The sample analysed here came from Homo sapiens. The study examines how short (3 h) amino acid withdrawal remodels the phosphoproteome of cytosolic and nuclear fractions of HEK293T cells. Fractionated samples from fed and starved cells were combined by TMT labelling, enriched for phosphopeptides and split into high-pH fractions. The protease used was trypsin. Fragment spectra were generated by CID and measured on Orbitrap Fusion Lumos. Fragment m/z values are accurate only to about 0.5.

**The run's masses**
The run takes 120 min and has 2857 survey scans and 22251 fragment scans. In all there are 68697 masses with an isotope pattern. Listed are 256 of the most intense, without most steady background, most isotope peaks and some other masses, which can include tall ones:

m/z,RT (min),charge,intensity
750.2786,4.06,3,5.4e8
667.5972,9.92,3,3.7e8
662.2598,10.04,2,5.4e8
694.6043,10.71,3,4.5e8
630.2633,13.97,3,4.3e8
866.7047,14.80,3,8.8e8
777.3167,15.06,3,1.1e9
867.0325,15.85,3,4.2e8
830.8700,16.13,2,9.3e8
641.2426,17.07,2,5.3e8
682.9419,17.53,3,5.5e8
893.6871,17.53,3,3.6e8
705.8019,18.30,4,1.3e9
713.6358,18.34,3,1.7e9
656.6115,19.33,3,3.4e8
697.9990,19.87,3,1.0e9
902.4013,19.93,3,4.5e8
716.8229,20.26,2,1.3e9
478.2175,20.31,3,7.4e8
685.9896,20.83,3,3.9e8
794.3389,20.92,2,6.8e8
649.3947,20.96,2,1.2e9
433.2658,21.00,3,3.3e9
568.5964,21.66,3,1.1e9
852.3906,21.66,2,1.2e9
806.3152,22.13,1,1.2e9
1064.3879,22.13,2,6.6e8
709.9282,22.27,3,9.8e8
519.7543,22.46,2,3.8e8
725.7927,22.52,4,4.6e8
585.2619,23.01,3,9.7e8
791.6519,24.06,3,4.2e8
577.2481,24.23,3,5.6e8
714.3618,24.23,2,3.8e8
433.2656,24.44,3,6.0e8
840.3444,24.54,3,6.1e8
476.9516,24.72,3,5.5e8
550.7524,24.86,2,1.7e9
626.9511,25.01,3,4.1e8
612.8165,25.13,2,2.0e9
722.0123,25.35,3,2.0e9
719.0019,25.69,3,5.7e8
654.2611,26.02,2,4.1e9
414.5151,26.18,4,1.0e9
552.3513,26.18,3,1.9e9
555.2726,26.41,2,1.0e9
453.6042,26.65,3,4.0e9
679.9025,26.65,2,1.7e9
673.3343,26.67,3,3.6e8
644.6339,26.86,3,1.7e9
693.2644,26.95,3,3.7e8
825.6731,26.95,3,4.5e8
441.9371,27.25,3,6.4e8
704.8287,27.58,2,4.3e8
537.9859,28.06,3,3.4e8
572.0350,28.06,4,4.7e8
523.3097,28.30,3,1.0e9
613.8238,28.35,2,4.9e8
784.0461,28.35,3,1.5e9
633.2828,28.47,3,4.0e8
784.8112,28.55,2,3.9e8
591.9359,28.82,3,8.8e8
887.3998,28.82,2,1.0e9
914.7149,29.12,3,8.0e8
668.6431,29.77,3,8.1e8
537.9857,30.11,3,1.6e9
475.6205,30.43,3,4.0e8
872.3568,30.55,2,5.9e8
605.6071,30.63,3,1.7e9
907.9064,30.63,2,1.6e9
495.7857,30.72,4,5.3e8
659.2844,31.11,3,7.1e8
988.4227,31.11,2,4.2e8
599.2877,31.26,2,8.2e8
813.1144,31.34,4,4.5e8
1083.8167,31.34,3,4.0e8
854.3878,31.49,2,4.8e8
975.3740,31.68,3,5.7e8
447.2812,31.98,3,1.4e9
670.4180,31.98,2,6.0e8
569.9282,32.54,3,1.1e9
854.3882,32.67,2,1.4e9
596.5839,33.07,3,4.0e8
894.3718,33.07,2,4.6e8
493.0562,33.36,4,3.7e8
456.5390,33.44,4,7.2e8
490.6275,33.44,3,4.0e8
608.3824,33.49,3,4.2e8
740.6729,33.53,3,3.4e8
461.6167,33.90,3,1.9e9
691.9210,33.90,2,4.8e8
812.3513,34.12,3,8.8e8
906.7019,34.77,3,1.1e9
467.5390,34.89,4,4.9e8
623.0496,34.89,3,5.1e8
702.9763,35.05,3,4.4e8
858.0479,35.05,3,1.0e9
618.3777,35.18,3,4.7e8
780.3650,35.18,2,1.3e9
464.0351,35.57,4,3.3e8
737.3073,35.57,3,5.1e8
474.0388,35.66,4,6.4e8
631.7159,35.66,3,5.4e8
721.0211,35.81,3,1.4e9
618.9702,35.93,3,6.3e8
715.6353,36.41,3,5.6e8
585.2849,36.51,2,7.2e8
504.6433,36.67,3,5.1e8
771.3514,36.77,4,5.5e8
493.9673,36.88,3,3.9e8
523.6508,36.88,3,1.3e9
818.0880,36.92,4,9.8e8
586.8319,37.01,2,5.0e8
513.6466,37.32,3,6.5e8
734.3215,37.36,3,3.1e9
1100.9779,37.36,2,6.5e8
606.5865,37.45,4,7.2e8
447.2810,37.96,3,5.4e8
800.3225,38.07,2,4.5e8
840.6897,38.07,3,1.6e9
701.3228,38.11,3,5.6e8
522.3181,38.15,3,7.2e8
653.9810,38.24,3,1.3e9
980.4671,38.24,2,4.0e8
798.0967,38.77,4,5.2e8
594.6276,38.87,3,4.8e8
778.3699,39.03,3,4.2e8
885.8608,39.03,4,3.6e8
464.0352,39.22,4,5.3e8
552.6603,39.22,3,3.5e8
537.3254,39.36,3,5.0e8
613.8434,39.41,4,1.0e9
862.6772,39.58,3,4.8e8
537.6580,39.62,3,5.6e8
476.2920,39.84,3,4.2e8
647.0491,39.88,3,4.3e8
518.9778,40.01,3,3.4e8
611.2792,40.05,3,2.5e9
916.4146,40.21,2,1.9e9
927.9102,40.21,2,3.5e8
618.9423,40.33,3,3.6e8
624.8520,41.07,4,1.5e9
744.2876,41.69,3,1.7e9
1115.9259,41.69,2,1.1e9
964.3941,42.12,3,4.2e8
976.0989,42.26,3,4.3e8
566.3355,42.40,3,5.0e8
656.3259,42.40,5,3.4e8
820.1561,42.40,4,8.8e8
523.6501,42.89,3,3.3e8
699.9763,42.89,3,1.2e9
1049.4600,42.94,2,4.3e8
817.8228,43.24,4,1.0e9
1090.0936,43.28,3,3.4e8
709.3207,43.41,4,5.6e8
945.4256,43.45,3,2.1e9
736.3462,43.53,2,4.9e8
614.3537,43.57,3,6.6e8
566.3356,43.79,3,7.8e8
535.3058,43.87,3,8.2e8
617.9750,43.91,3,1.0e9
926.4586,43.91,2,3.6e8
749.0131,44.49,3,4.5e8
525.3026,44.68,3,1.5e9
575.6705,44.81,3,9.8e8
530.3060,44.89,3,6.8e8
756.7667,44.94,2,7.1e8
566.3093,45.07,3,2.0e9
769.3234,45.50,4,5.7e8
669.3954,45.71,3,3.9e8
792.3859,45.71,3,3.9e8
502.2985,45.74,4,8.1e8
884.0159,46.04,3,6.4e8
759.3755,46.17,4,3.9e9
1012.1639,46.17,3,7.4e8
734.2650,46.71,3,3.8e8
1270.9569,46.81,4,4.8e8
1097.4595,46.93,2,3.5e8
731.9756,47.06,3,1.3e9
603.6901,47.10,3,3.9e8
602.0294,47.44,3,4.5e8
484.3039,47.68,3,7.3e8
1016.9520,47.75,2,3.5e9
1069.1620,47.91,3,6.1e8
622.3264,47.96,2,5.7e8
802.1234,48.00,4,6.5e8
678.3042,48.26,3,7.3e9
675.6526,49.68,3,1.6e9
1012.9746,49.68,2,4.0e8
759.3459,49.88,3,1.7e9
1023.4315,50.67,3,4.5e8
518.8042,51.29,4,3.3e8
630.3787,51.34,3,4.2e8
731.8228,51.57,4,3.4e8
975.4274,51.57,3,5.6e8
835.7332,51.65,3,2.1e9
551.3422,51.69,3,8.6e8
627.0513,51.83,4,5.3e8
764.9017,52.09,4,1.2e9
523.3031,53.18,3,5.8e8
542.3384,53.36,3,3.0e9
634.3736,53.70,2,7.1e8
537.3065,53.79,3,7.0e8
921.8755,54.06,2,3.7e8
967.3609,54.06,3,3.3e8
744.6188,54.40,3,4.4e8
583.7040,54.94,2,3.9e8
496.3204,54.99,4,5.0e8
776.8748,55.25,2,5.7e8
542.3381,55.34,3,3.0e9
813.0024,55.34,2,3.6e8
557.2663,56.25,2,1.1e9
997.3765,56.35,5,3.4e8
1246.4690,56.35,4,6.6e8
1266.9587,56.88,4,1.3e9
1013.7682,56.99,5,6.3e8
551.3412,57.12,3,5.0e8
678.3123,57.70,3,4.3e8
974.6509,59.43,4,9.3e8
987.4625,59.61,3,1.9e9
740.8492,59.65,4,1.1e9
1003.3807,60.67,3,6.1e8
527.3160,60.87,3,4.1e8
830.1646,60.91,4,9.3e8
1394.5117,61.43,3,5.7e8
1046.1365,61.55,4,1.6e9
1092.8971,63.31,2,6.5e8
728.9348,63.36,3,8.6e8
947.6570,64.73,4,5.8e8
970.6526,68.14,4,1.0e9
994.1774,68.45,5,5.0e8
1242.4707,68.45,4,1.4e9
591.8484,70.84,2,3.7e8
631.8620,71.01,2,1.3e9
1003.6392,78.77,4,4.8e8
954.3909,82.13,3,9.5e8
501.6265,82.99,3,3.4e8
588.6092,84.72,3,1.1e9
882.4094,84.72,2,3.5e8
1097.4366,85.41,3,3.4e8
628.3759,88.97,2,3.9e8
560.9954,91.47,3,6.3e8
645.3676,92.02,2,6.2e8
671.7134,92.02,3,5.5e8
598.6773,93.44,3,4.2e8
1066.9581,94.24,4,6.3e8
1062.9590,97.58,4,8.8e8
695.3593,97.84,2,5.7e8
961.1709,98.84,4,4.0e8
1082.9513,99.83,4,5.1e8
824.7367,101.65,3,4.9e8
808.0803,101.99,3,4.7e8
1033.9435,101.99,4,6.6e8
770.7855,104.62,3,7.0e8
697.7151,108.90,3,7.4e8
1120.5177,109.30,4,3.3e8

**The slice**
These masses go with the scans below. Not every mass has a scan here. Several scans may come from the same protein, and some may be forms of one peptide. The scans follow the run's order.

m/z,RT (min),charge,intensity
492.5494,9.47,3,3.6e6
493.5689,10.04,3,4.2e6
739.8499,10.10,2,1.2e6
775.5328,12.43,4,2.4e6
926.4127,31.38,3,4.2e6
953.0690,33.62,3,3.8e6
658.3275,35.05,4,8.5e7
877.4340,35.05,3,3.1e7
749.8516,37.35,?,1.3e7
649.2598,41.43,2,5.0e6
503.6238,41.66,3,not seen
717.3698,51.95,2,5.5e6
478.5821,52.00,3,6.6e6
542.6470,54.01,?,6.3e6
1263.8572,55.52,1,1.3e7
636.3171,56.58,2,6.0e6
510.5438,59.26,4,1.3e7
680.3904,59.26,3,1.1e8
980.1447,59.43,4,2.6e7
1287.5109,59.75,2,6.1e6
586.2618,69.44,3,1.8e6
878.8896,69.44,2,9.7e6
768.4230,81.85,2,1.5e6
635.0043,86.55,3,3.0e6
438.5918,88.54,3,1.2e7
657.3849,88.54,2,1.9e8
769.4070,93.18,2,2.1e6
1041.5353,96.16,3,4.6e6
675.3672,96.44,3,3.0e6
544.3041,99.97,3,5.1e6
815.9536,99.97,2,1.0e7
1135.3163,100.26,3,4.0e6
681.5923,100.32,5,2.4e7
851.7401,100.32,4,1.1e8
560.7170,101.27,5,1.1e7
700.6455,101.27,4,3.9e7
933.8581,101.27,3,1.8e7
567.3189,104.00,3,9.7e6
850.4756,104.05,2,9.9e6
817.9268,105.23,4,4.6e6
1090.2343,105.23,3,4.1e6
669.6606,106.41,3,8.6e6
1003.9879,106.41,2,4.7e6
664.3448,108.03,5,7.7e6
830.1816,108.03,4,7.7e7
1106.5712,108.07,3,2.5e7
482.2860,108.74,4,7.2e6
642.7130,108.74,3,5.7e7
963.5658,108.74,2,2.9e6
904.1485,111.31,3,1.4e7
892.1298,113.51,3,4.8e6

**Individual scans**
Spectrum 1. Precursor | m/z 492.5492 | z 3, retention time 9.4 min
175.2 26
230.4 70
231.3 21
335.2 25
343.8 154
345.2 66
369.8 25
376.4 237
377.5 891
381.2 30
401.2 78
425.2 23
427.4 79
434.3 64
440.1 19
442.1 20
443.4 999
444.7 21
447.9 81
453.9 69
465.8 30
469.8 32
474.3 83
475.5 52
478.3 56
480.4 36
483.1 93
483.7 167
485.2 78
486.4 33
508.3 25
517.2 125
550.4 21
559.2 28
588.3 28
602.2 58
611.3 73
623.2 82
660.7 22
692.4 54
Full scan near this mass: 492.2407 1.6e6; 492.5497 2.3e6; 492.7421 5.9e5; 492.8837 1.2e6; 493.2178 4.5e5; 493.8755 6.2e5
Annotation: 175.2 is y1, 343.8 is y5(2+), 345.2 is b1, 443.4 is y3-17, 508.3 is b2, 517.2 is y8-98(2+), 623.2 is b3, 692.4 is b4-98
Leading candidate: [TMT6plex]-DYDS[Phospho]PERER (moderate)
Source protein: RNA-binding protein 5 (RBM5, P52756), if the peptide is right

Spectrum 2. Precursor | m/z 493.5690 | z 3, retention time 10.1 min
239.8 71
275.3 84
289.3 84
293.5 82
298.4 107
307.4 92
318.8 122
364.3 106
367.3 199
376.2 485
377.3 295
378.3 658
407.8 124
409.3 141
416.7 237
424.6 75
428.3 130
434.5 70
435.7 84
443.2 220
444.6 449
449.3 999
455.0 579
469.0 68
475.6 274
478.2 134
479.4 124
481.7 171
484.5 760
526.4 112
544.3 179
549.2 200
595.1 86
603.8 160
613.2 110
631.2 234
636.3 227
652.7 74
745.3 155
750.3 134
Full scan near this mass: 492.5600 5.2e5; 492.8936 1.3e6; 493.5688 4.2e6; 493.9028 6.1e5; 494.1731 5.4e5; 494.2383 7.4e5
Annotation: 364.3 is b5-18(2+), 407.8 is b6-18(2+), 409.3 is y3, 416.7 is b6(2+), 424.6 is y7(2+), 478.2 is y4-98, 544.3 is b3, 549.2 is y5-98, 603.8 is b10-98(2+), 631.2 is b4, 636.3 is y6-98, 652.7 is b10(2+), 745.3 is b5
Leading candidate: [TMT6plex]-LNSSNSAS[Phospho]PHR (strong)
Source protein: E3 SUMO-protein ligase RanBP2 (RANBP2, P49792)

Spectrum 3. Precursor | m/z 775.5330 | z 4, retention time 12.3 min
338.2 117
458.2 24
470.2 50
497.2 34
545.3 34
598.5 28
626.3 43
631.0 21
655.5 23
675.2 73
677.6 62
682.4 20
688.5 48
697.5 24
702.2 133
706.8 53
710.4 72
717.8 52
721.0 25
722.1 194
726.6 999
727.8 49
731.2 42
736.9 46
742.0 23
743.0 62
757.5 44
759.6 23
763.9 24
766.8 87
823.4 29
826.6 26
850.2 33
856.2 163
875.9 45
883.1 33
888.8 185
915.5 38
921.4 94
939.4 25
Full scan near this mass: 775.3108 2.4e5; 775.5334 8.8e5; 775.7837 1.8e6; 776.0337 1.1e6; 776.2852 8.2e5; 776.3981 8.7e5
Annotation: 338.2 is y2, 626.3 is b8-98(2+), 702.2 is y5-17, 875.9 is y14(2+), 888.8 is b12-98(2+) or b20-98(3+), 939.4 is y7
Leading candidate: [TMT6plex]-RNS[Phospho]DRS[Phospho]EDGYHS[Phospho]DGDYGEHDYR (weak)
Source protein: RNA-binding protein 5 (RBM5, P52756), if the peptide is right

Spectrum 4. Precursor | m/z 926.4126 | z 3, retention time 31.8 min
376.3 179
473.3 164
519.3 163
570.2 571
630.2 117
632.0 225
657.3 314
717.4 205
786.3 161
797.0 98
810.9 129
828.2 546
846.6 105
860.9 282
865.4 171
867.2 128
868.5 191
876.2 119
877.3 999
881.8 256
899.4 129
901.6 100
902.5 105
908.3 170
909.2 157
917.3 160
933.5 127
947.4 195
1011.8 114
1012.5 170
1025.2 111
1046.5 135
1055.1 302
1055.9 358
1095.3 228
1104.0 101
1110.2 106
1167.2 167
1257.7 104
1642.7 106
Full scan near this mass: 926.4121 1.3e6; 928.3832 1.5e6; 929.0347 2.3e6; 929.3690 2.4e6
Annotation: 376.3 is y1, 473.3 is y2, 519.3 is y8(2+), 570.2 is y3, 630.2 is b4, 657.3 is y4, 717.4 is b5, 786.3 is y5, 846.6 is y13(2+), 899.4 is b16(2+), 933.5 is y17-98(2+), 947.4 is b18-98(2+), 1011.8 is b19-98(2+), 1055.9 is b20-98(2+), 1095.3 is b20-18(2+), 1104.0 is b21-98(2+), 1642.7 is b15-98
Leading candidate: [TMT6plex]-AEAESPGGASES[Phospho]DQDGGHESPPK[TMT6plex] (moderate); or [TMT6plex]-AEAESPGGAS[Phospho]ESDQDGGHESPPK[TMT6plex] (very weak)
Too few site-determining ions to place the modification firmly.
Source protein: Paraneoplastic antigen-like protein 8A (PNMA8A, Q86V59)

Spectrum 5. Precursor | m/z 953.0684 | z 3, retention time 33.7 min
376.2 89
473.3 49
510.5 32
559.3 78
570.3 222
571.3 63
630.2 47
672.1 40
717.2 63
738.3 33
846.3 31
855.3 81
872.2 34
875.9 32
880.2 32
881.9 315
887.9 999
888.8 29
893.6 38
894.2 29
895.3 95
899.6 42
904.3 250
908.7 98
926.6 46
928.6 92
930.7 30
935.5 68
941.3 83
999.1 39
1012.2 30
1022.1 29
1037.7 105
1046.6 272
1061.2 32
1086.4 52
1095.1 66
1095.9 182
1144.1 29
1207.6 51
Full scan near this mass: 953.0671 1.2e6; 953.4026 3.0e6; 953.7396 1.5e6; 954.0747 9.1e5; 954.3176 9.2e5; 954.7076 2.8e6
Annotation: 376.2 is y1, 473.3 is y2, 559.3 is y8(2+), 570.3 is y3, 571.3 is y3 isotope, 630.2 is b4, 717.2 is b5, 738.3 is y11(2+), 846.3 is y13(2+), 1022.1 is y18-98(2+), 1144.1 is b21-98(2+)
Leading candidate: [TMT6plex]-AEAESPGGAS[Phospho]ESDQDGGHES[Phospho]PPK[TMT6plex] (weak); or [TMT6plex]-AEAESPGGASES[Phospho]DQDGGHES[Phospho]PPK[TMT6plex] (very weak); or [TMT6plex]-AEAES[Phospho]PGGASESDQDGGHES[Phospho]PPK[TMT6plex] (very weak)
Too few site-determining ions to place the modification firmly.
Source protein: Paraneoplastic antigen-like protein 8A (PNMA8A, Q86V59)

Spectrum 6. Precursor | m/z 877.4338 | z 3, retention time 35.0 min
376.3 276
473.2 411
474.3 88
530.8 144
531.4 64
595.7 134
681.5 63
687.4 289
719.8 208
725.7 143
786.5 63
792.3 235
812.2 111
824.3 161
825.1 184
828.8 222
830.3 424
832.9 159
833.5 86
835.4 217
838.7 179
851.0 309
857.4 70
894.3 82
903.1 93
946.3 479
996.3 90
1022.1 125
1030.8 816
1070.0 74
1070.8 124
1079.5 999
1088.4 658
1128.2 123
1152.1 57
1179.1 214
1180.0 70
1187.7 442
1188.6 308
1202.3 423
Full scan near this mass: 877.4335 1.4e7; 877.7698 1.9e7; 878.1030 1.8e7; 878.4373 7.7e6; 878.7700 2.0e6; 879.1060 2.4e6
Annotation: 376.3 is y1, 473.2 is b3, 474.3 is b3 isotope, 530.8 is y7(2+), 595.7 is y8(2+), 681.5 is b15-98(3+), 838.7 is y10(2+), 857.4 is b7-98, 903.1 is y11(2+), 996.3 is y13(2+), 1030.8 is y14-98(2+), 1070.8 is b15(2+) or y14-18(2+), 1079.5 is y14(2+), 1088.4 is y15-98(2+), 1128.2 is b16(2+) or y15-18(2+)
Leading candidate: [TMT6plex]-GADS[Phospho]GEEK[TMT6plex]EEGINREDK[TMT6plex] (strong)
Source protein: Protein PBDC1 (PBDC1, Q9BVG4)

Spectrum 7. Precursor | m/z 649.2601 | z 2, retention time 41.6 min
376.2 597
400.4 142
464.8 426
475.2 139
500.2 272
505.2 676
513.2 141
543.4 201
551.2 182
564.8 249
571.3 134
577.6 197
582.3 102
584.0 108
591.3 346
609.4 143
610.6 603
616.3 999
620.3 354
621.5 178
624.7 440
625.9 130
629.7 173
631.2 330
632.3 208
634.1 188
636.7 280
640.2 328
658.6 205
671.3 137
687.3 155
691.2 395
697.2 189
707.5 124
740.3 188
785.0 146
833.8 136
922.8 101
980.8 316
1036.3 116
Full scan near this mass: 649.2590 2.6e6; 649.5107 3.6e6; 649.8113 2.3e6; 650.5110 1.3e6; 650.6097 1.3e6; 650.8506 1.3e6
Annotation: nothing assigned
Leading candidate: none found

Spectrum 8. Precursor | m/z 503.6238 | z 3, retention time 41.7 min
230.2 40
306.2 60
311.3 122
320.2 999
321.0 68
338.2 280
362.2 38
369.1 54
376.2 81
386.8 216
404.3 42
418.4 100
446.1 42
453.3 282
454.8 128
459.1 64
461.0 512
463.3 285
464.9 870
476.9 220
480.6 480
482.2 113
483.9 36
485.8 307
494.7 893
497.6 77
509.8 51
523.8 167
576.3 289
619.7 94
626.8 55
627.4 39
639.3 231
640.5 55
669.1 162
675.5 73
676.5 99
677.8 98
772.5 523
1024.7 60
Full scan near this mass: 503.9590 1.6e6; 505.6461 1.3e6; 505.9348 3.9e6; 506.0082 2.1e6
Annotation: 320.2 is b4-98(2+), 338.2 is y4(2+), 376.2 is y1, 386.8 is y5(2+), 418.4 is b6-98(2+), 446.1 is y2-17, 463.3 is y2, 464.9 is y7-98(2+), 497.6 is precursor-18(3+), 523.8 is b7(2+), 576.3 is y3, 639.3 is b4-98, 640.5 is b4-98 isotope, 675.5 is y4, 772.5 is y5
Leading candidate: [TMT6plex]-RPSS[Phospho]PVISK[TMT6plex] (strong); or [TMT6plex]-RPS[Phospho]SPVISK[TMT6plex] (very weak)
Too few site-determining ions to place the modification firmly.
Source protein: MAP7 domain-containing protein 2 (MAP7D2, Q96T17)

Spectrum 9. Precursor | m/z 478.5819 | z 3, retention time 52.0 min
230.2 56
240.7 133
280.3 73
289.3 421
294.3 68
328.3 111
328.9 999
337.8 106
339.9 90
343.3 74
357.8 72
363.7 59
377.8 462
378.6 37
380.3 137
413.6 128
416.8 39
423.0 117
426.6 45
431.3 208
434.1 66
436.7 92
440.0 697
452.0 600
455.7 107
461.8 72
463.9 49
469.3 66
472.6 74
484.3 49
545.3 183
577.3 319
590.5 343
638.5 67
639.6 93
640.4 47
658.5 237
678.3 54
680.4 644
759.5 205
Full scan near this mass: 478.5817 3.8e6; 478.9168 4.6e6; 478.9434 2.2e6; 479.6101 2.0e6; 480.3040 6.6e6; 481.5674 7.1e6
Annotation: 240.7 is y4-98(2+), 289.3 is y5-98(2+), 339.9 is y6-98(2+), 343.3 is y3-98, 545.3 is b3 or y9(2+), 658.5 is b4, 678.3 is y6-98, 759.5 is b5
Leading candidate: [TMT6plex]-DSLITPHVS[Phospho]R (very strong)
Source protein: E3 SUMO-protein ligase RanBP2 (RANBP2, P49792) (or a close relative)

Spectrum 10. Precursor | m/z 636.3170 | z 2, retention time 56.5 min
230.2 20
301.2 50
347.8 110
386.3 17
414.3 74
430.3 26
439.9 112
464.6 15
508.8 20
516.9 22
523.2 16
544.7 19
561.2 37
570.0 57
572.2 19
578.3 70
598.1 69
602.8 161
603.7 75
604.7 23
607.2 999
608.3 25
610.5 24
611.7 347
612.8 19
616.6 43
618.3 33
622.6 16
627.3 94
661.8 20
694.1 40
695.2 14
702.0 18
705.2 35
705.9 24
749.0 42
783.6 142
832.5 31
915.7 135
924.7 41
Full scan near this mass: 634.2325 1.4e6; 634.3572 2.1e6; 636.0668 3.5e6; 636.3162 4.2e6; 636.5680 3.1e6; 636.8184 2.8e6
Annotation: nothing assigned
Leading candidate: none found

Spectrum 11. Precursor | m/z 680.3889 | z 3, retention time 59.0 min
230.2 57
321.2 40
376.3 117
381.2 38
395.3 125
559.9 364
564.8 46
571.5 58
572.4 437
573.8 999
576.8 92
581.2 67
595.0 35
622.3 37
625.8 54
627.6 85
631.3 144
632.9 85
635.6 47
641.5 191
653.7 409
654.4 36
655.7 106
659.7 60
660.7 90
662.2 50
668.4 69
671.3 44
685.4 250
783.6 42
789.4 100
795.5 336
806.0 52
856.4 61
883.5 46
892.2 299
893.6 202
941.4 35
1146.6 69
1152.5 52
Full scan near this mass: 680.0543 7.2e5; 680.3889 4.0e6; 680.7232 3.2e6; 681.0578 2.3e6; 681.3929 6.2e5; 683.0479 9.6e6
Annotation: 321.2 is y4-98(2+), 376.3 is y1, 395.3 is b3(2+), 572.4 is y3, 573.8 is b6(2+), 576.8 is y9-98(2+), 622.3 is b7(2+), 625.8 is y9(2+), 641.5 is y4-98, 685.4 is b9-98(2+), 783.6 is b11-98(2+), 789.4 is b3, 795.5 is y10-18(2+) or y6-98, 806.0 is y11-98(2+), 893.6 is y6, 1146.6 is b6, 1152.5 is y9-98
Leading candidate: [TMT6plex]-TTK[TMT6plex]PPYPGS[Phospho]PVK[TMT6plex] (very strong)
Source protein: MAP7 domain-containing protein 2 (MAP7D2, Q96T17)

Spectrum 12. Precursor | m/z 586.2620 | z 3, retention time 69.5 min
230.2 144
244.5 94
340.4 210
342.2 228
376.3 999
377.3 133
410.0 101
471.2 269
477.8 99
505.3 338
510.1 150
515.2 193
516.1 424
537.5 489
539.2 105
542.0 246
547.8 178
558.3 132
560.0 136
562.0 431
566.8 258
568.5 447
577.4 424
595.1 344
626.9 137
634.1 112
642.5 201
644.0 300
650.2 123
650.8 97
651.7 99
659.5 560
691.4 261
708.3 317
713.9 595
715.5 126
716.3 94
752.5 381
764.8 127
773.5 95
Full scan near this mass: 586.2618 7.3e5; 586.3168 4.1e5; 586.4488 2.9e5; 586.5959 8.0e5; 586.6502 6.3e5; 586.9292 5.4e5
Annotation: 342.2 is b3, 376.3 is y1, 377.3 is y1 isotope, 471.2 is b4, 505.3 is y2, 515.2 is y6(2+), 595.1 is y8-98(2+), 626.9 is b10(2+), 642.5 is b11-98(2+), 644.0 is y8(2+), 659.5 is y9-98(2+), 691.4 is b11(2+), 708.3 is y9(2+), 764.8 is y10(2+), 773.5 is y11-98(2+)
Leading candidate: [Acetyl]-ADLEEQLS[Phospho]DEEK[TMT6plex] (very strong)
Source protein: F-actin-capping protein subunit alpha-2 (CAPZA2, P47755)

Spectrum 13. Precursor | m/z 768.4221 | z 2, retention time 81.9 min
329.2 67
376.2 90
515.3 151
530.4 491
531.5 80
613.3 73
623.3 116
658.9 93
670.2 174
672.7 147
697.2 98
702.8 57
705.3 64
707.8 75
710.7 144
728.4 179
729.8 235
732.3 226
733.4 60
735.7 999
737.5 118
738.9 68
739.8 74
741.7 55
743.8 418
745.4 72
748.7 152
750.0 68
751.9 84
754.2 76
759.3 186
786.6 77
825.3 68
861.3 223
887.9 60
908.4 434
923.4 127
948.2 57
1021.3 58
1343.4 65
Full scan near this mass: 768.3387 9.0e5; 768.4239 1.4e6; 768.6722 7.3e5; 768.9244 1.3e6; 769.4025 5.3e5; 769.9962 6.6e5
Annotation: 329.2 is b1, 376.2 is y1, 515.3 is b2, 530.4 is y3, 531.5 is y3 isotope, 613.3 is y4-98, 759.3 is precursor-18(2+), 908.4 is b6-98, 923.4 is y7-98, 1021.3 is y7
Leading candidate: [TMT6plex]-VWPVNT[Phospho]PGK[TMT6plex] (very strong)
Source protein: CWF19-like protein 2 (CWF19L2, Q2TBE0)

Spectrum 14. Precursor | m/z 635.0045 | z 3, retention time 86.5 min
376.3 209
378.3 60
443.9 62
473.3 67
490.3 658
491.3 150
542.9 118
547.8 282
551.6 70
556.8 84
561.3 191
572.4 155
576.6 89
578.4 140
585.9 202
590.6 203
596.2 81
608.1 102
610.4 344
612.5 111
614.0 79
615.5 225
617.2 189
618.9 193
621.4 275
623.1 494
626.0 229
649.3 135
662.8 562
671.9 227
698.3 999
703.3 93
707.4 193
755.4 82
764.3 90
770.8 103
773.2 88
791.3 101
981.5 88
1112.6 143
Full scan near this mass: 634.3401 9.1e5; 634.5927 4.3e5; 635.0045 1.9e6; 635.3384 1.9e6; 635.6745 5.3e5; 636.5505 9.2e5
Annotation: 376.3 is y1, 443.9 is y6-18(2+), 473.3 is y2-17, 490.3 is y2, 491.3 is y2 isotope, 547.8 is b8-18(2+), 556.8 is b8(2+), 561.3 is y3, 572.4 is b9-98(2+), 612.5 is b9-18(2+), 621.4 is b9(2+), 623.1 is b10-98(2+), 662.8 is b10-18(2+) or y4, 671.9 is b10(2+), 698.3 is b11-18(2+), 703.3 is b5-98, 707.4 is b11(2+), 755.4 is b12-18(2+), 764.3 is b12(2+), 791.3 is y5, 981.5 is b7-18, 1112.6 is b8
Leading candidate: [TMT6plex]-SVFGT[Phospho]PTLETANK[TMT6plex] (strong); or [TMT6plex]-S[Phospho]VFGTPTLETANK[TMT6plex] (very weak)
Too few site-determining ions to place the modification firmly.
Source protein: E3 SUMO-protein ligase RanBP2 (RANBP2, P49792)

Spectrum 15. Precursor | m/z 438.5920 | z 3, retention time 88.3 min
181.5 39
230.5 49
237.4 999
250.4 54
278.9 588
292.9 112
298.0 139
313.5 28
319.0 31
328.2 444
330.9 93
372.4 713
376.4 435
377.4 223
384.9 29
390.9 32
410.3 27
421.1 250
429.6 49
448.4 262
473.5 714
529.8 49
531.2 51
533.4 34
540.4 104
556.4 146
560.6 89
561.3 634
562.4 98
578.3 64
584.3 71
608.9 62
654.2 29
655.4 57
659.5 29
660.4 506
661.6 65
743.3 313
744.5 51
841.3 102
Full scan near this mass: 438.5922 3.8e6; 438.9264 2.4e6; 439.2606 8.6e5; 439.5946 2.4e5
Annotation: 237.4 is y2(2+), 278.9 is y3-98(2+), 330.9 is b4(2+), 372.4 is b5-98(2+), 376.4 is y1, 384.9 is y5-98(2+), 421.1 is b6-98(2+) or b5(2+), 448.4 is b2, 473.5 is y2, 533.4 is a3, 556.4 is y3-98, 561.3 is b3, 562.4 is b3 isotope, 654.2 is y3, 655.4 is y4-98, 660.4 is b4, 661.6 is b4 isotope, 841.3 is b5
Leading candidate: [TMT6plex]-FALVT[Phospho]PK[TMT6plex] (very strong)
Source protein: E3 SUMO-protein ligase RanBP2 (RANBP2, P49792)

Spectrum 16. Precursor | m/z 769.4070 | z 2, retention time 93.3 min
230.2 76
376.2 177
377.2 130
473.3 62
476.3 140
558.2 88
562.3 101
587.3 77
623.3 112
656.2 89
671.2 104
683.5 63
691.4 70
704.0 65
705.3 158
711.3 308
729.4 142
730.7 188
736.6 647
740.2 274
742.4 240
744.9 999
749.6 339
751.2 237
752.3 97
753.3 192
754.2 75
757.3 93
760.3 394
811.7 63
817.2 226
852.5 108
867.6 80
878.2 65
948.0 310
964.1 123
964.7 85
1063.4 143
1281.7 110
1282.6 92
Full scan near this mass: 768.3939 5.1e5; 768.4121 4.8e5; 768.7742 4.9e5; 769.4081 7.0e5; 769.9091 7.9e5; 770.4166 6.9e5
Annotation: 376.2 is y1, 377.2 is b1, 476.3 is b2, 562.3 is y3, 623.3 is b3, 691.4 is y4, 760.3 is precursor-18(2+), 1063.4 is b7
Leading candidate: [TMT6plex]-FVFGS[Phospho]ESVK[TMT6plex] (very strong)
Source protein: E3 SUMO-protein ligase RanBP2 (RANBP2, P49792) (or a close relative)

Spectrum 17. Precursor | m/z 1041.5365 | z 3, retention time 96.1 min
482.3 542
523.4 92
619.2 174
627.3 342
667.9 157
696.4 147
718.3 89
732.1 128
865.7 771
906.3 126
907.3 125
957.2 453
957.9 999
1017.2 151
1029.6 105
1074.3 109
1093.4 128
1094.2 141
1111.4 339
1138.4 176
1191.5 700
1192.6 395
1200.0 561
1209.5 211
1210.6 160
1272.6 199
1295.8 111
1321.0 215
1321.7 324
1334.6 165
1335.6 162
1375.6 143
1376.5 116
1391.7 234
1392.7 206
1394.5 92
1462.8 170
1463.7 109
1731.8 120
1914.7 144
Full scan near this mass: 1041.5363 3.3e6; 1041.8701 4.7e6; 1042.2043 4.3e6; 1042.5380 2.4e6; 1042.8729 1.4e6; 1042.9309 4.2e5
Annotation: 482.3 is y4, 619.2 is y5 or y11(2+), 627.3 is b4-98, 667.9 is y12(2+), 696.4 is y13(2+), 718.3 is y6, 732.1 is y14(2+), 865.7 is y17(2+), 957.9 is y19(2+), 1093.4 is b8-17, 1094.2 is y22(2+), 1111.4 is b9-98, 1191.5 is b9-18, 1192.6 is b9-18 isotope, 1200.0 is y24(2+), 1209.5 is b9, 1210.6 is b9 isotope, 1272.6 is b24-98(2+), 1321.0 is b24(2+) or b25-98(2+), 1334.6 is y12, 1335.6 is y12 isotope, 1375.6 is b11-18, 1376.5 is b11-18 isotope, 1391.7 is y13, 1462.8 is y14, 1463.7 is y14 isotope, 1731.8 is b15
Leading candidate: [TMT6plex]-TVQS[Phospho]PNSSVPSPGLAGPVTMTSVHPPIR (moderate); or [TMT6plex]-T[Phospho]VQSPNSSVPSPGLAGPVTMTSVHPPIR (very weak)
Too few site-determining ions to place the modification firmly.
Source protein: Transcription intermediary factor 1-alpha (TRIM24, O15164)

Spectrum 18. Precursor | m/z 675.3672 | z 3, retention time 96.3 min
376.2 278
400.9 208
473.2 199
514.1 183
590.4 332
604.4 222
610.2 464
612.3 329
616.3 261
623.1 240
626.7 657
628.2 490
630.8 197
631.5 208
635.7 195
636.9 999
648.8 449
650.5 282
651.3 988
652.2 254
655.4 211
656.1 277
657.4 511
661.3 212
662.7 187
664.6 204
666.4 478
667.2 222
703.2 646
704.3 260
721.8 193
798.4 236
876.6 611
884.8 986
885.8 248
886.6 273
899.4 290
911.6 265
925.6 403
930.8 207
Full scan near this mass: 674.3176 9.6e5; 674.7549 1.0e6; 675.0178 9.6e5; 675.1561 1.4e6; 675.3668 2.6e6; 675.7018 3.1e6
Annotation: 514.1 is y8(2+) or y9-98(2+), 590.4 is b4, 610.2 is y5-98, 661.3 is y11(2+), 703.2 is b5, 704.3 is b5 isotope, 798.4 is b14-98(2+) or y15-98(2+), 876.6 is b15-98(2+), 899.4 is b7, 925.6 is b15(2+)
Leading candidate: [TMT6plex]-TATSLPVVNFGS[Phospho]PLRR (very strong)
Source protein: MAP7 domain-containing protein 2 (MAP7D2, Q96T17)

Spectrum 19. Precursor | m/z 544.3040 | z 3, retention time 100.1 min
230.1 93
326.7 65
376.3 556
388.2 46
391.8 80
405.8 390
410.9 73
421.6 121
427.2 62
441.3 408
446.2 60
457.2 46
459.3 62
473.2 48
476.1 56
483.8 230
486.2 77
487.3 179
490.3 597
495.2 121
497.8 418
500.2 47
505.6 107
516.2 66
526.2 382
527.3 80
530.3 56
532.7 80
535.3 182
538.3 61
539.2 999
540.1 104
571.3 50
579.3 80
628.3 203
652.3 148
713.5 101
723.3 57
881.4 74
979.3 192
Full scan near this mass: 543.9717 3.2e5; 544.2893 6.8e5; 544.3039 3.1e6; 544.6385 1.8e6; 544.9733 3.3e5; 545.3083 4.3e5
Annotation: 326.7 is y3(2+), 376.3 is y1, 405.8 is b6-98(2+), 410.9 is y5(2+), 441.3 is b7-98(2+), 490.3 is b2 or b7(2+), 497.8 is b8-98(2+), 539.2 is y2, 540.1 is y2 isotope, 571.3 is y8(2+), 579.3 is b9-98(2+), 628.3 is b9(2+), 652.3 is y3, 723.3 is y4, 881.4 is b7-98, 979.3 is b7
Leading candidate: [TMT6plex]-LFPGS[Phospho]PAIYK[TMT6plex] (very strong)
Source protein: E3 SUMO-protein ligase RanBP2 (RANBP2, P49792) (or a close relative)

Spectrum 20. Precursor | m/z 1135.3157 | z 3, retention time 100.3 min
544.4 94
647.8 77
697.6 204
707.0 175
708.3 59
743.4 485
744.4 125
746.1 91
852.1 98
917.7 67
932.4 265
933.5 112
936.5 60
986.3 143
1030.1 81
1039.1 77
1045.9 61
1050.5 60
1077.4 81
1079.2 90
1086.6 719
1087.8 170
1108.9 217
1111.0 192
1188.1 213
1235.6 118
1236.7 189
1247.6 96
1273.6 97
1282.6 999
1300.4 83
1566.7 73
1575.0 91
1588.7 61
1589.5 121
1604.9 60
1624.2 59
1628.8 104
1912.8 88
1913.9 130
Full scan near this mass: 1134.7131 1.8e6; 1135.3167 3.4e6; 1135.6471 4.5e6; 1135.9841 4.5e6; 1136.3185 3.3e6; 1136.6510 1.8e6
Annotation: 647.8 is b6-98(2+), 697.6 is b7-98(2+), 707.0 is y6, 743.4 is b3-98, 744.4 is b3-98 isotope, 852.1 is y16(2+) or b10-98(2+), 932.4 is y9, 933.5 is y9 isotope, 1030.1 is b13-98(2+) or y24(3+), 1077.4 is b24(3+), 1079.2 is b13(2+), 1188.1 is b16-98(2+), 1236.7 is b16(2+), 1247.6 is y12, 1273.6 is y22-17(2+) or y22-18(2+), 1282.6 is y22(2+), 1300.4 is b19-98(2+), 1566.7 is b24-98(2+), 1588.7 is b8, 1912.8 is y18, 1913.9 is b11
Leading candidate: [TMT6plex]-SK[TMT6plex]S[Phospho]PPK[TMT6plex]VPIVIQDDSLPAGPPPQIR (strong)
Source protein: SUZ RNA-binding domain-containing (SZRD1, Q7Z422)

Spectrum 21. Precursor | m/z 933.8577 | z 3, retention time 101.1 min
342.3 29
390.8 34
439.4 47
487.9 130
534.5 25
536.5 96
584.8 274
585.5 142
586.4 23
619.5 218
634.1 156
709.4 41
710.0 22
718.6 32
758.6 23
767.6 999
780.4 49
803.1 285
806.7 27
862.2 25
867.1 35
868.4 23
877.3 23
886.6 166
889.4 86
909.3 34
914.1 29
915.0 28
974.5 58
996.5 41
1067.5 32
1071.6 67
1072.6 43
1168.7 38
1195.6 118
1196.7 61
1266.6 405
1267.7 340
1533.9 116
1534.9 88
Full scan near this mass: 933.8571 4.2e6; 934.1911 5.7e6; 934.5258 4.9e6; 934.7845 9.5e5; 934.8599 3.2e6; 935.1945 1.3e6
Annotation: 342.3 is y4(2+), 390.8 is y5(2+), 439.4 is y6(2+), 487.9 is y7(2+), 536.5 is y8(2+), 584.8 is y9(2+), 619.5 is y10-98(2+), 634.1 is b11(2+), 767.6 is y12(2+) or b14-98(2+), 780.4 is y5, 803.1 is y13(2+), 867.1 is y14(2+), 868.4 is b7, 877.3 is y6, 974.5 is y7, 996.5 is b8, 1067.5 is b9, 1071.6 is y8, 1072.6 is y8 isotope, 1168.7 is y9, 1195.6 is b10, 1196.7 is b10 isotope, 1266.6 is b11, 1267.7 is b11 isotope, 1533.9 is y12 or b14-98
Leading candidate: [TMT6plex]-AAALQALQAQAPTS[Phospho]PPPPPPPLK[TMT6plex] (strong); or [TMT6plex]-AAALQALQAQAPT[Phospho]SPPPPPPPLK[TMT6plex] (very weak)
Too few site-determining ions to place the modification firmly.
Source protein: Zinc finger protein 579 (ZNF579, Q8NAF0)

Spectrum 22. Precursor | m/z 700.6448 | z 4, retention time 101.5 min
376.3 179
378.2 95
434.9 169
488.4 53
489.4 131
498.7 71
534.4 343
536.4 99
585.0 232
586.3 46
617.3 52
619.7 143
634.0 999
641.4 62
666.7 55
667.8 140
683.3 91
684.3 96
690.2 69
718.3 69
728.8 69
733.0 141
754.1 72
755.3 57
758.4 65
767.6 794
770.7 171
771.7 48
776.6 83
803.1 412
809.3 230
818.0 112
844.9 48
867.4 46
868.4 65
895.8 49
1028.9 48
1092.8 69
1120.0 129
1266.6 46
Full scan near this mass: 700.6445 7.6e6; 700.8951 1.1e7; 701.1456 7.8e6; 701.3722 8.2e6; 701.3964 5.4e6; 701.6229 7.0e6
The same neutral mass as scan 21, at another charge and at about the same time. Shared peaks include that scan's b7, b11, b11(2+), y8(2+), y9(2+) and y13(2+).
Annotation: 376.3 is y1, 378.2 is b6(2+), 434.9 is b7(2+), 489.4 is y2, 534.4 is b9(2+), 536.4 is y8(2+), 585.0 is y9(2+), 586.3 is y3, 619.7 is y10-98(2+), 634.0 is b11(2+), 683.3 is y4, 684.3 is b5, 718.3 is y12-98(2+), 733.0 is b13(2+), 754.1 is y13-98(2+), 758.4 is y12-18(2+), 767.6 is y12(2+) or b14-98(2+), 803.1 is y13(2+), 818.0 is y14-98(2+), 868.4 is b7, 1266.6 is b11
Leading candidate: [TMT6plex]-AAALQALQAQAPTS[Phospho]PPPPPPPLK[TMT6plex] (very strong)
Source protein: Zinc finger protein 579 (ZNF579, Q8NAF0)

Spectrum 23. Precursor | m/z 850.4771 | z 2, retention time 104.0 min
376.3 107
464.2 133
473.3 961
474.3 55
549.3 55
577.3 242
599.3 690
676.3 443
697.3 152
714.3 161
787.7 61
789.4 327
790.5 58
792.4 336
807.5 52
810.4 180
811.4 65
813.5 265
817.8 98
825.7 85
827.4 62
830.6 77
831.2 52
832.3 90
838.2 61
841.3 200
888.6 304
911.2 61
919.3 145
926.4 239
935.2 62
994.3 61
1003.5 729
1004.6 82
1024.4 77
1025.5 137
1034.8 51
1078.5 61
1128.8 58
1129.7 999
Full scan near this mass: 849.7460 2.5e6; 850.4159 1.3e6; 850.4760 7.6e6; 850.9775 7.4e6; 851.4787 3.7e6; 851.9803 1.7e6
Annotation: 376.3 is y1, 464.2 is b2, 473.3 is y2, 474.3 is y2 isotope, 549.3 is a3, 577.3 is b3, 599.3 is y4-98, 676.3 is b4, 697.3 is y4, 714.3 is y5-98, 789.4 is b5, 790.5 is b5 isotope, 813.5 is y6-98, 841.3 is precursor-18(2+), 888.6 is b6, 911.2 is y6, 926.4 is y7-98, 1003.5 is b7, 1004.6 is b7 isotope, 1024.4 is y7, 1025.5 is y8-98, 1129.7 is b9-98
Leading candidate: [TMT6plex]-SFLVIVDGS[Phospho]PK[TMT6plex] (very strong)
Source protein: GDNF-inducible zinc finger protein 1 (GZF1, Q9H116)

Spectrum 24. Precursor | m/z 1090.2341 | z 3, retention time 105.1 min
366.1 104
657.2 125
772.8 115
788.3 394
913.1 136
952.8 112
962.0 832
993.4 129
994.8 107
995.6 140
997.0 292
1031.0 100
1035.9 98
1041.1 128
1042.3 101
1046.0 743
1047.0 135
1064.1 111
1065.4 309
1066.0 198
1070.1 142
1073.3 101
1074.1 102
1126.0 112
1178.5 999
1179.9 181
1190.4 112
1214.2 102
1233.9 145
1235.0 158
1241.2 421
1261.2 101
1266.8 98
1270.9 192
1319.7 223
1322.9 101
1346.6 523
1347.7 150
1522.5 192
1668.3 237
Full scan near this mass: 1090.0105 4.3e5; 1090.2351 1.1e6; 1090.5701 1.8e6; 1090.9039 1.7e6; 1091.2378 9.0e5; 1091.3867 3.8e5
Annotation: 788.3 is b6, 913.1 is y19-98(2+) or y18(2+), 962.0 is y19(2+), 997.0 is y21-98(2+), 1046.0 is y21(2+), 1178.5 is b10, 1241.2 is y25(2+), 1346.6 is b12, 1347.7 is b12 isotope
Leading candidate: [TMT6plex]-LGSAETPPPVPAPGSPVSGSS[Phospho]PFATQVGVIR (very weak); or [TMT6plex]-LGSAETPPPVPAPGS[Phospho]PVSGSSPFATQVGVIR (very weak); or [TMT6plex]-LGSAETPPPVPAPGSPVSGS[Phospho]SPFATQVGVIR (very weak)
Too few site-determining ions to place the modification firmly.
Source protein: Transcription intermediary factor 1-alpha (TRIM24, O15164), if the peptide is right

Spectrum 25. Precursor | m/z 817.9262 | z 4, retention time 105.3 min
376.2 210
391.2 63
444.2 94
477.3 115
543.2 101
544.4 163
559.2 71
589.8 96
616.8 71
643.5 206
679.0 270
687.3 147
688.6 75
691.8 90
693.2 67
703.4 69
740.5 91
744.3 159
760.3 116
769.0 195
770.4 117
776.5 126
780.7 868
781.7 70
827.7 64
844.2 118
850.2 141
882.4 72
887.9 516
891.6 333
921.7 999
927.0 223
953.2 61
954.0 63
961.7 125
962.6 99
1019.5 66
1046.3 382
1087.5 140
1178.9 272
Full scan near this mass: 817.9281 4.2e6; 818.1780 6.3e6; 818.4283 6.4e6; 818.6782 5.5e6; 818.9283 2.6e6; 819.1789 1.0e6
Annotation: 444.2 is y4, 543.2 is y5, 544.4 is y10(2+), 687.3 is b5, 703.4 is y14(2+), 760.3 is a6, 770.4 is b6-18, 927.0 is b18-98(2+), 1046.3 is y21(2+), 1087.5 is y10
Leading candidate: [TMT6plex]-LGSAETPPPVPAPGS[Phospho]PVSGSSPFATQVGVIR (weak); or [TMT6plex]-LGSAETPPPVPAPGSPVSGSS[Phospho]PFATQVGVIR (very weak)
Too few site-determining ions to place the modification firmly.
Source protein: Transcription intermediary factor 1-alpha (TRIM24, O15164), if the peptide is right

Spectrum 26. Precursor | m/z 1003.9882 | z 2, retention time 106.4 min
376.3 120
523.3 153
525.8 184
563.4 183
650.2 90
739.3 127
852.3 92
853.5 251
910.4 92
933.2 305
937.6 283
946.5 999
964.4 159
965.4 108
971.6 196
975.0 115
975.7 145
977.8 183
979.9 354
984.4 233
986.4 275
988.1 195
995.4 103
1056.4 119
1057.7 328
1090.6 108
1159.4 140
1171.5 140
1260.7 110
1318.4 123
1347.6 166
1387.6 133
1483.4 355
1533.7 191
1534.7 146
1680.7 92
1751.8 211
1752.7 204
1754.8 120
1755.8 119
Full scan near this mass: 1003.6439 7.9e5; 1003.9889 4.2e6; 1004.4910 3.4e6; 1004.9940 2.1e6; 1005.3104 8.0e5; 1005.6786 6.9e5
Annotation: 376.3 is y1, 523.3 is y2, 563.4 is b3, 650.2 is b4, 739.3 is y4-98, 852.3 is b6, 853.5 is y5-98, 1056.4 is b8, 1057.7 is y7-98, 1533.7 is b12-98, 1534.7 is b12-98 isotope
Leading candidate: [TMT6plex]-FGESTTGFNFS[Phospho]FK[TMT6plex] (very strong)
Source protein: E3 SUMO-protein ligase RanBP2 (RANBP2, P49792)

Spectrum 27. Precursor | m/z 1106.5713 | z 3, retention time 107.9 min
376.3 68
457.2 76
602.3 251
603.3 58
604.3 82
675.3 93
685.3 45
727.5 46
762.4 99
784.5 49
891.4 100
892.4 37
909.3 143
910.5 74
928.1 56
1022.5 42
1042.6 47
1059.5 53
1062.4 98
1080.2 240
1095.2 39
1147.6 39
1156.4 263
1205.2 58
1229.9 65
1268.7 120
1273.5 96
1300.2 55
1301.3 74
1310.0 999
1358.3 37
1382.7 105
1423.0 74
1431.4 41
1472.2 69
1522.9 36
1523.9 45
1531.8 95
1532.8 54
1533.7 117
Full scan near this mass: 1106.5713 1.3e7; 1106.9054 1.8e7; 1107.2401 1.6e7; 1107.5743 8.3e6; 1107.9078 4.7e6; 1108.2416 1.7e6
Annotation: 376.3 is y1, 457.2 is b2, 602.3 is y3, 603.3 is y3 isotope, 604.3 is b3, 675.3 is b4, 685.3 is y4-98, 762.4 is b5, 784.5 is y9-98(2+), 891.4 is b6-18, 909.3 is b6, 910.5 is b6 isotope, 928.1 is y12-98(2+), 1042.6 is y5-98, 1147.6 is y15-18(2+), 1156.4 is y16-98(2+) or y15(2+), 1205.2 is y16(2+), 1229.9 is y17-98(2+), 1273.5 is y18-98(2+), 1310.0 is b19-98(2+), 1358.3 is b20-98(2+), 1382.7 is y20-98(2+), 1431.4 is y20(2+), 1472.2 is b21(2+)
Leading candidate: [TMT6plex]-NLFASFPTEESSINYTFK[TMT6plex]T[Phospho]PEK[TMT6plex] (strong)
Source protein: E3 SUMO-protein ligase RanBP2 (RANBP2, P49792)

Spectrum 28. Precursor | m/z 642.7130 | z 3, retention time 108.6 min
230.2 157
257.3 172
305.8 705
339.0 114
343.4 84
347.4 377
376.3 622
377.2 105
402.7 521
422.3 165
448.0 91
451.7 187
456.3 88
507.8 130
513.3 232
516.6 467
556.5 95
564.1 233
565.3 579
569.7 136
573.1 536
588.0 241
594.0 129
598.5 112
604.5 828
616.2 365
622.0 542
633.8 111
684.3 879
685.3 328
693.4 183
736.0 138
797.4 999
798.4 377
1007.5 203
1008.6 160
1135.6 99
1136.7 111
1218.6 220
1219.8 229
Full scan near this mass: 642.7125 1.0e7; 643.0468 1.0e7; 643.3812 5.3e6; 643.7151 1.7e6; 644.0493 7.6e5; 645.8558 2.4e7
Annotation: 257.3 is y2(2+), 305.8 is y3(2+), 347.4 is y4-98(2+), 376.3 is y1, 377.2 is y1 isotope, 448.0 is b6(2+), 456.3 is b2, 507.8 is y6-18(2+), 513.3 is y2, 516.6 is y6(2+), 565.3 is y7(2+), 622.0 is y8(2+), 684.3 is b4, 685.3 is b4 isotope, 693.4 is y4-98, 736.0 is y10(2+), 797.4 is b5, 798.4 is b5 isotope, 1007.5 is b7, 1008.6 is b7 isotope, 1135.6 is b8, 1218.6 is b9-98
Leading candidate: [TMT6plex]-LLLDIPLQT[Phospho]PHK[TMT6plex] (very strong)
Source protein: E3 SUMO-protein ligase RanBP2 (RANBP2, P49792) (or a close relative)

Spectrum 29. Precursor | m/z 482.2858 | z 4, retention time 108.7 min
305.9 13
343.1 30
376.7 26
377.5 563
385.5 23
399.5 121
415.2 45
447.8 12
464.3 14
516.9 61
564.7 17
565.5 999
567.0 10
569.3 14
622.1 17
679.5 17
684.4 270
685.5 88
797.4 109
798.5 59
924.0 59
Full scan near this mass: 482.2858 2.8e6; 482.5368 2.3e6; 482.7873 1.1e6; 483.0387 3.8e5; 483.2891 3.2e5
The same neutral mass as scan 28, at another charge and at about the same time. Shared peaks include scan 28's b4, b5, y6(2+) and y7(2+).
Annotation: 343.1 is b1, 377.5 is y7(3+), 399.5 is b5(2+), 516.9 is y6(2+), 565.5 is y7(2+), 569.3 is b3, 684.4 is b4, 685.5 is b4 isotope, 797.4 is b5, 798.5 is b5 isotope
Leading candidate: [TMT6plex]-LLLDIPLQT[Phospho]PHK[TMT6plex] (very strong)
Source protein: E3 SUMO-protein ligase RanBP2 (RANBP2, P49792) (or a close relative)

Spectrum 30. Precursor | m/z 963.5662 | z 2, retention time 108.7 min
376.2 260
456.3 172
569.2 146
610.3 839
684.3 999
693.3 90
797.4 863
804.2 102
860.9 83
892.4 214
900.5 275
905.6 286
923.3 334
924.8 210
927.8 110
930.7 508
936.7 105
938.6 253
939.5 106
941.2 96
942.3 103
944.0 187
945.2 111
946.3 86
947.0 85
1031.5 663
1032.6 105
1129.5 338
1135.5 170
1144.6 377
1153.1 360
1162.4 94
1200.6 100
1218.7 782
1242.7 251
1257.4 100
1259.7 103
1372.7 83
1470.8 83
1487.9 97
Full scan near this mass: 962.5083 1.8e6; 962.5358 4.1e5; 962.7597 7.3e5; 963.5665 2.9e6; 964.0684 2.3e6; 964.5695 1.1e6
The same neutral mass as scan 28, in a different charge state and at about the same time. The peaks in common include scan 28's b2, b4, b5, b8 and y1.
Annotation: 376.2 is y1, 456.3 is b2, 569.2 is b3, 610.3 is y3, 684.3 is b4, 693.3 is y4-98, 797.4 is b5, 1031.5 is y7-98, 1129.5 is y7, 1135.5 is b8, 1144.6 is y8-98, 1218.7 is b9-98, 1242.7 is y8, 1259.7 is y9-98, 1372.7 is y10-98, 1470.8 is y10
Leading candidate: [TMT6plex]-LLLDIPLQT[Phospho]PHK[TMT6plex] (very strong)
Source protein: E3 SUMO-protein ligase RanBP2 (RANBP2, P49792) (or a close relative)

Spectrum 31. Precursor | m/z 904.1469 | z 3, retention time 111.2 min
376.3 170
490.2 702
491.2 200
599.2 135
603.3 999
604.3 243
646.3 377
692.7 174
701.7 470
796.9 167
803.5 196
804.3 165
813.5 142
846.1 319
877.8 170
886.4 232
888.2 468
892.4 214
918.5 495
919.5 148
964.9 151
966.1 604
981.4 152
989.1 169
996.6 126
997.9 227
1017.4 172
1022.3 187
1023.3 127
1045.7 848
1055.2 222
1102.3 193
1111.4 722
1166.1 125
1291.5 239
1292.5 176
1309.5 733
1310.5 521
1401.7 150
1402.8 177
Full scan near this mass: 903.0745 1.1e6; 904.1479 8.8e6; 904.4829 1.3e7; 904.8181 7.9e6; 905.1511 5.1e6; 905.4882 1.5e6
Annotation: 376.3 is y1, 490.2 is y2, 491.2 is y2 isotope, 603.3 is y3, 604.3 is y3 isotope, 646.3 is b11-18(2+) or b4-18, 701.7 is y11(2+), 803.5 is y5, 888.2 is b16-18(2+), 892.4 is b7-17 or y15-18(2+), 918.5 is y6, 919.5 is y6 isotope, 989.1 is b18-18(2+), 997.9 is b18(2+), 1022.3 is b8, 1023.3 is b8 isotope, 1045.7 is b19-18(2+), 1102.3 is b20-18(2+), 1111.4 is b20(2+), 1291.5 is b11-18, 1292.5 is b11-18 isotope, 1309.5 is b11, 1310.5 is b11 isotope, 1401.7 is y11
Leading candidate: [TMT6plex]-VAS[Phospho]PGSTIDTAPLSSVDSLINK[TMT6plex] (weak); or [TMT6plex]-VASPGS[Phospho]TIDTAPLSSVDSLINK[TMT6plex] (very weak); or [TMT6plex]-VASPGST[Phospho]IDTAPLSSVDSLINK[TMT6plex] (very weak)
Too few site-determining ions to place the modification firmly.
Source protein: Cingulin (CGN, Q9P2M7)

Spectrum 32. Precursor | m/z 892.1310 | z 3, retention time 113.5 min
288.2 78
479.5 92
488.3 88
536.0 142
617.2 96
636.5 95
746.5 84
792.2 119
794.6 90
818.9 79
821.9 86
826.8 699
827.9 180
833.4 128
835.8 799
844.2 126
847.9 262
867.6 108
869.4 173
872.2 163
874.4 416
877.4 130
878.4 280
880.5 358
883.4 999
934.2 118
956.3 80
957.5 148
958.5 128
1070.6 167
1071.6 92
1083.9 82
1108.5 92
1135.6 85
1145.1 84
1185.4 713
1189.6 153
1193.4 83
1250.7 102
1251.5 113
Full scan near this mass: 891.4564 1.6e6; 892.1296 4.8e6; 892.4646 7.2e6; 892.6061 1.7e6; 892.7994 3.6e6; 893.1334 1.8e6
Annotation: 288.2 is y2, 488.3 is y4, 617.2 is y5, 636.5 is b10(2+), 746.5 is y6, 821.9 is b14-98(2+), 833.4 is y7, 844.2 is b6, 872.2 is b15-98(2+), 934.2 is y8, 957.5 is b7, 1070.6 is b8, 1071.6 is b8 isotope, 1108.5 is y10, 1135.6 is b19-18(2+), 1250.7 is b21(2+)
Leading candidate: [TMT6plex]-SILTSLLLNSS[Phospho]QSSTSEETVLR (very weak); or [TMT6plex]-SILTSLLLNS[Phospho]SQSSTSEETVLR (very weak); or [TMT6plex]-SILTSLLLNSSQS[Phospho]STSEETVLR (very weak); or [TMT6plex]-SILTSLLLNSSQSS[Phospho]TSEETVLR (very weak)
Too few site-determining ions to place the modification firmly.
Source protein: Transcription intermediary factor 1-alpha (TRIM24, O15164)

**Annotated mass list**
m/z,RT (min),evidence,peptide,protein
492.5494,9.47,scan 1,[TMT6plex]-DYDS[Phospho]PERER (uncertain),"RBM5, if the peptide is right"
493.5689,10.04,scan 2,[TMT6plex]-LNSSNSAS[Phospho]PHR,RANBP2
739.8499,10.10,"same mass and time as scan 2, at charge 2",[TMT6plex]-LNSSNSAS[Phospho]PHR,RANBP2
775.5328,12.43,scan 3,[TMT6plex]-RNS[Phospho]DRS[Phospho]EDGYHS[Phospho]DGDYGEHDYR (uncertain),"RBM5, if the peptide is right"
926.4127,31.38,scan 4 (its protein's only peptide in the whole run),[TMT6plex]-AEAESPGGASES[Phospho]DQDGGHESPPK[TMT6plex] (site uncertain),PNMA8A (rests on one peptide)
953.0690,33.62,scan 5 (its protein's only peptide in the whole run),[TMT6plex]-AEAESPGGAS[Phospho]ESDQDGGHES[Phospho]PPK[TMT6plex] (site uncertain),PNMA8A (rests on one peptide)
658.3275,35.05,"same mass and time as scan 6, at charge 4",[TMT6plex]-GADS[Phospho]GEEK[TMT6plex]EEGINREDK[TMT6plex],PBDC1
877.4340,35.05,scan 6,[TMT6plex]-GADS[Phospho]GEEK[TMT6plex]EEGINREDK[TMT6plex],PBDC1
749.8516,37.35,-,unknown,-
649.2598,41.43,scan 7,unknown,-
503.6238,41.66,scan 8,[TMT6plex]-RPSS[Phospho]PVISK[TMT6plex] (site uncertain),MAP7D2
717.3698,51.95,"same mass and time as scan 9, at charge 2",[TMT6plex]-DSLITPHVS[Phospho]R,RANBP2 (or a close relative)
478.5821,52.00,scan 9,[TMT6plex]-DSLITPHVS[Phospho]R,RANBP2 (or a close relative)
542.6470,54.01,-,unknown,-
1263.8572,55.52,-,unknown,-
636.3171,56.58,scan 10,unknown,-
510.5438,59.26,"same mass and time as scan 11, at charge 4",[TMT6plex]-TTK[TMT6plex]PPYPGS[Phospho]PVK[TMT6plex],MAP7D2
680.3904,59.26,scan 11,[TMT6plex]-TTK[TMT6plex]PPYPGS[Phospho]PVK[TMT6plex],MAP7D2
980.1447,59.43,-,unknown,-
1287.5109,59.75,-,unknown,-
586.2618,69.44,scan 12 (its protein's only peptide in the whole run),[Acetyl]-ADLEEQLS[Phospho]DEEK[TMT6plex],CAPZA2 (rests on one peptide)
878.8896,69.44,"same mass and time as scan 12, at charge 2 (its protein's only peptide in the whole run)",[Acetyl]-ADLEEQLS[Phospho]DEEK[TMT6plex],CAPZA2 (rests on one peptide)
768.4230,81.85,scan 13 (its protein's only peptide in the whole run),[TMT6plex]-VWPVNT[Phospho]PGK[TMT6plex],CWF19L2 (rests on one peptide)
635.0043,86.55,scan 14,[TMT6plex]-SVFGT[Phospho]PTLETANK[TMT6plex] (site uncertain),RANBP2
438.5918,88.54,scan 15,[TMT6plex]-FALVT[Phospho]PK[TMT6plex],RANBP2
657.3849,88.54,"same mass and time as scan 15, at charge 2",[TMT6plex]-FALVT[Phospho]PK[TMT6plex],RANBP2
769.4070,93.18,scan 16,[TMT6plex]-FVFGS[Phospho]ESVK[TMT6plex],RANBP2 (or a close relative)
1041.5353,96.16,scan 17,[TMT6plex]-TVQS[Phospho]PNSSVPSPGLAGPVTMTSVHPPIR (site uncertain),TRIM24
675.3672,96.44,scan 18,[TMT6plex]-TATSLPVVNFGS[Phospho]PLRR,MAP7D2
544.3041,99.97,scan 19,[TMT6plex]-LFPGS[Phospho]PAIYK[TMT6plex],RANBP2 (or a close relative)
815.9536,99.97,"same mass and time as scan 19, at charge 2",[TMT6plex]-LFPGS[Phospho]PAIYK[TMT6plex],RANBP2 (or a close relative)
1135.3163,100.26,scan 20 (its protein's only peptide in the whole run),[TMT6plex]-SK[TMT6plex]S[Phospho]PPK[TMT6plex]VPIVIQDDSLPAGPPPQIR,SZRD1 (rests on one peptide)
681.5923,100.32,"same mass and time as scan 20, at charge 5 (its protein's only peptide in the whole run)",[TMT6plex]-SK[TMT6plex]S[Phospho]PPK[TMT6plex]VPIVIQDDSLPAGPPPQIR,SZRD1 (rests on one peptide)
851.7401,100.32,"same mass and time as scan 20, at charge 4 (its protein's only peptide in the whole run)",[TMT6plex]-SK[TMT6plex]S[Phospho]PPK[TMT6plex]VPIVIQDDSLPAGPPPQIR,SZRD1 (rests on one peptide)
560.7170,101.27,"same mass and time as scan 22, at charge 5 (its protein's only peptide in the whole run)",[TMT6plex]-AAALQALQAQAPTS[Phospho]PPPPPPPLK[TMT6plex],ZNF579 (rests on one peptide)
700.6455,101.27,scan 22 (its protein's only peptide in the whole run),[TMT6plex]-AAALQALQAQAPTS[Phospho]PPPPPPPLK[TMT6plex],ZNF579 (rests on one peptide)
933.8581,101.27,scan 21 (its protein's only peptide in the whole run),[TMT6plex]-AAALQALQAQAPTS[Phospho]PPPPPPPLK[TMT6plex] (site uncertain),ZNF579 (rests on one peptide)
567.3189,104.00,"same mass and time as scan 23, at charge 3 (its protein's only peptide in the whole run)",[TMT6plex]-SFLVIVDGS[Phospho]PK[TMT6plex],GZF1 (rests on one peptide)
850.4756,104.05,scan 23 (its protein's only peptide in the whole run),[TMT6plex]-SFLVIVDGS[Phospho]PK[TMT6plex],GZF1 (rests on one peptide)
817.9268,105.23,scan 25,[TMT6plex]-LGSAETPPPVPAPGS[Phospho]PVSGSSPFATQVGVIR (only a guess),"TRIM24, if the peptide is right"
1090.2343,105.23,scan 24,[TMT6plex]-LGSAETPPPVPAPGSPVSGSS[Phospho]PFATQVGVIR (only a guess),"TRIM24, if the peptide is right"
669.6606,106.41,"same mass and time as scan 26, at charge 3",[TMT6plex]-FGESTTGFNFS[Phospho]FK[TMT6plex],RANBP2
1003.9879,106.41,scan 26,[TMT6plex]-FGESTTGFNFS[Phospho]FK[TMT6plex],RANBP2
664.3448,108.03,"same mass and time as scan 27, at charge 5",[TMT6plex]-NLFASFPTEESSINYTFK[TMT6plex]T[Phospho]PEK[TMT6plex],RANBP2
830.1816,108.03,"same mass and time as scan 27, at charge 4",[TMT6plex]-NLFASFPTEESSINYTFK[TMT6plex]T[Phospho]PEK[TMT6plex],RANBP2
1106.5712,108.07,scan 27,[TMT6plex]-NLFASFPTEESSINYTFK[TMT6plex]T[Phospho]PEK[TMT6plex],RANBP2
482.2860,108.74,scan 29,[TMT6plex]-LLLDIPLQT[Phospho]PHK[TMT6plex],RANBP2 (or a close relative)
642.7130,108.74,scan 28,[TMT6plex]-LLLDIPLQT[Phospho]PHK[TMT6plex],RANBP2 (or a close relative)
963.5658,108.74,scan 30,[TMT6plex]-LLLDIPLQT[Phospho]PHK[TMT6plex],RANBP2 (or a close relative)
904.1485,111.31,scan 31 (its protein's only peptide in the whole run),[TMT6plex]-VAS[Phospho]PGSTIDTAPLSSVDSLINK[TMT6plex] (site uncertain),CGN (rests on one peptide)
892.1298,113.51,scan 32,[TMT6plex]-SILTSLLLNSS[Phospho]QSSTSEETVLR (site uncertain),TRIM24

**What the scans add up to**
- Scans 2, 9, 14, 15, 16, 19, 26, 27, 28, 29 and 30: 9 peptides of E3 SUMO-protein ligase RanBP2 (RANBP2, P49792). These scans cover residues 124-133, 830-840, 1140-1152, 1408-1414, 2145-2156, 2260-2272, 2446-2455, 2514-2522 and 2595-2616 of its 3224 residues. 4 of the peptides could also come from a close relative.
- Scans 8, 11 and 18: 3 peptides of MAP7 domain-containing protein 2 (MAP7D2, Q96T17). These scans cover residues 262-277, 287-295 and 307-318 of its 732 residues.
- Scans 17 and 32: 2 peptides of Transcription intermediary factor 1-alpha (TRIM24, O15164). These scans cover residues 657-684 and 758-779 of its 1050 residues. Scans 24 and 25 may belong here too.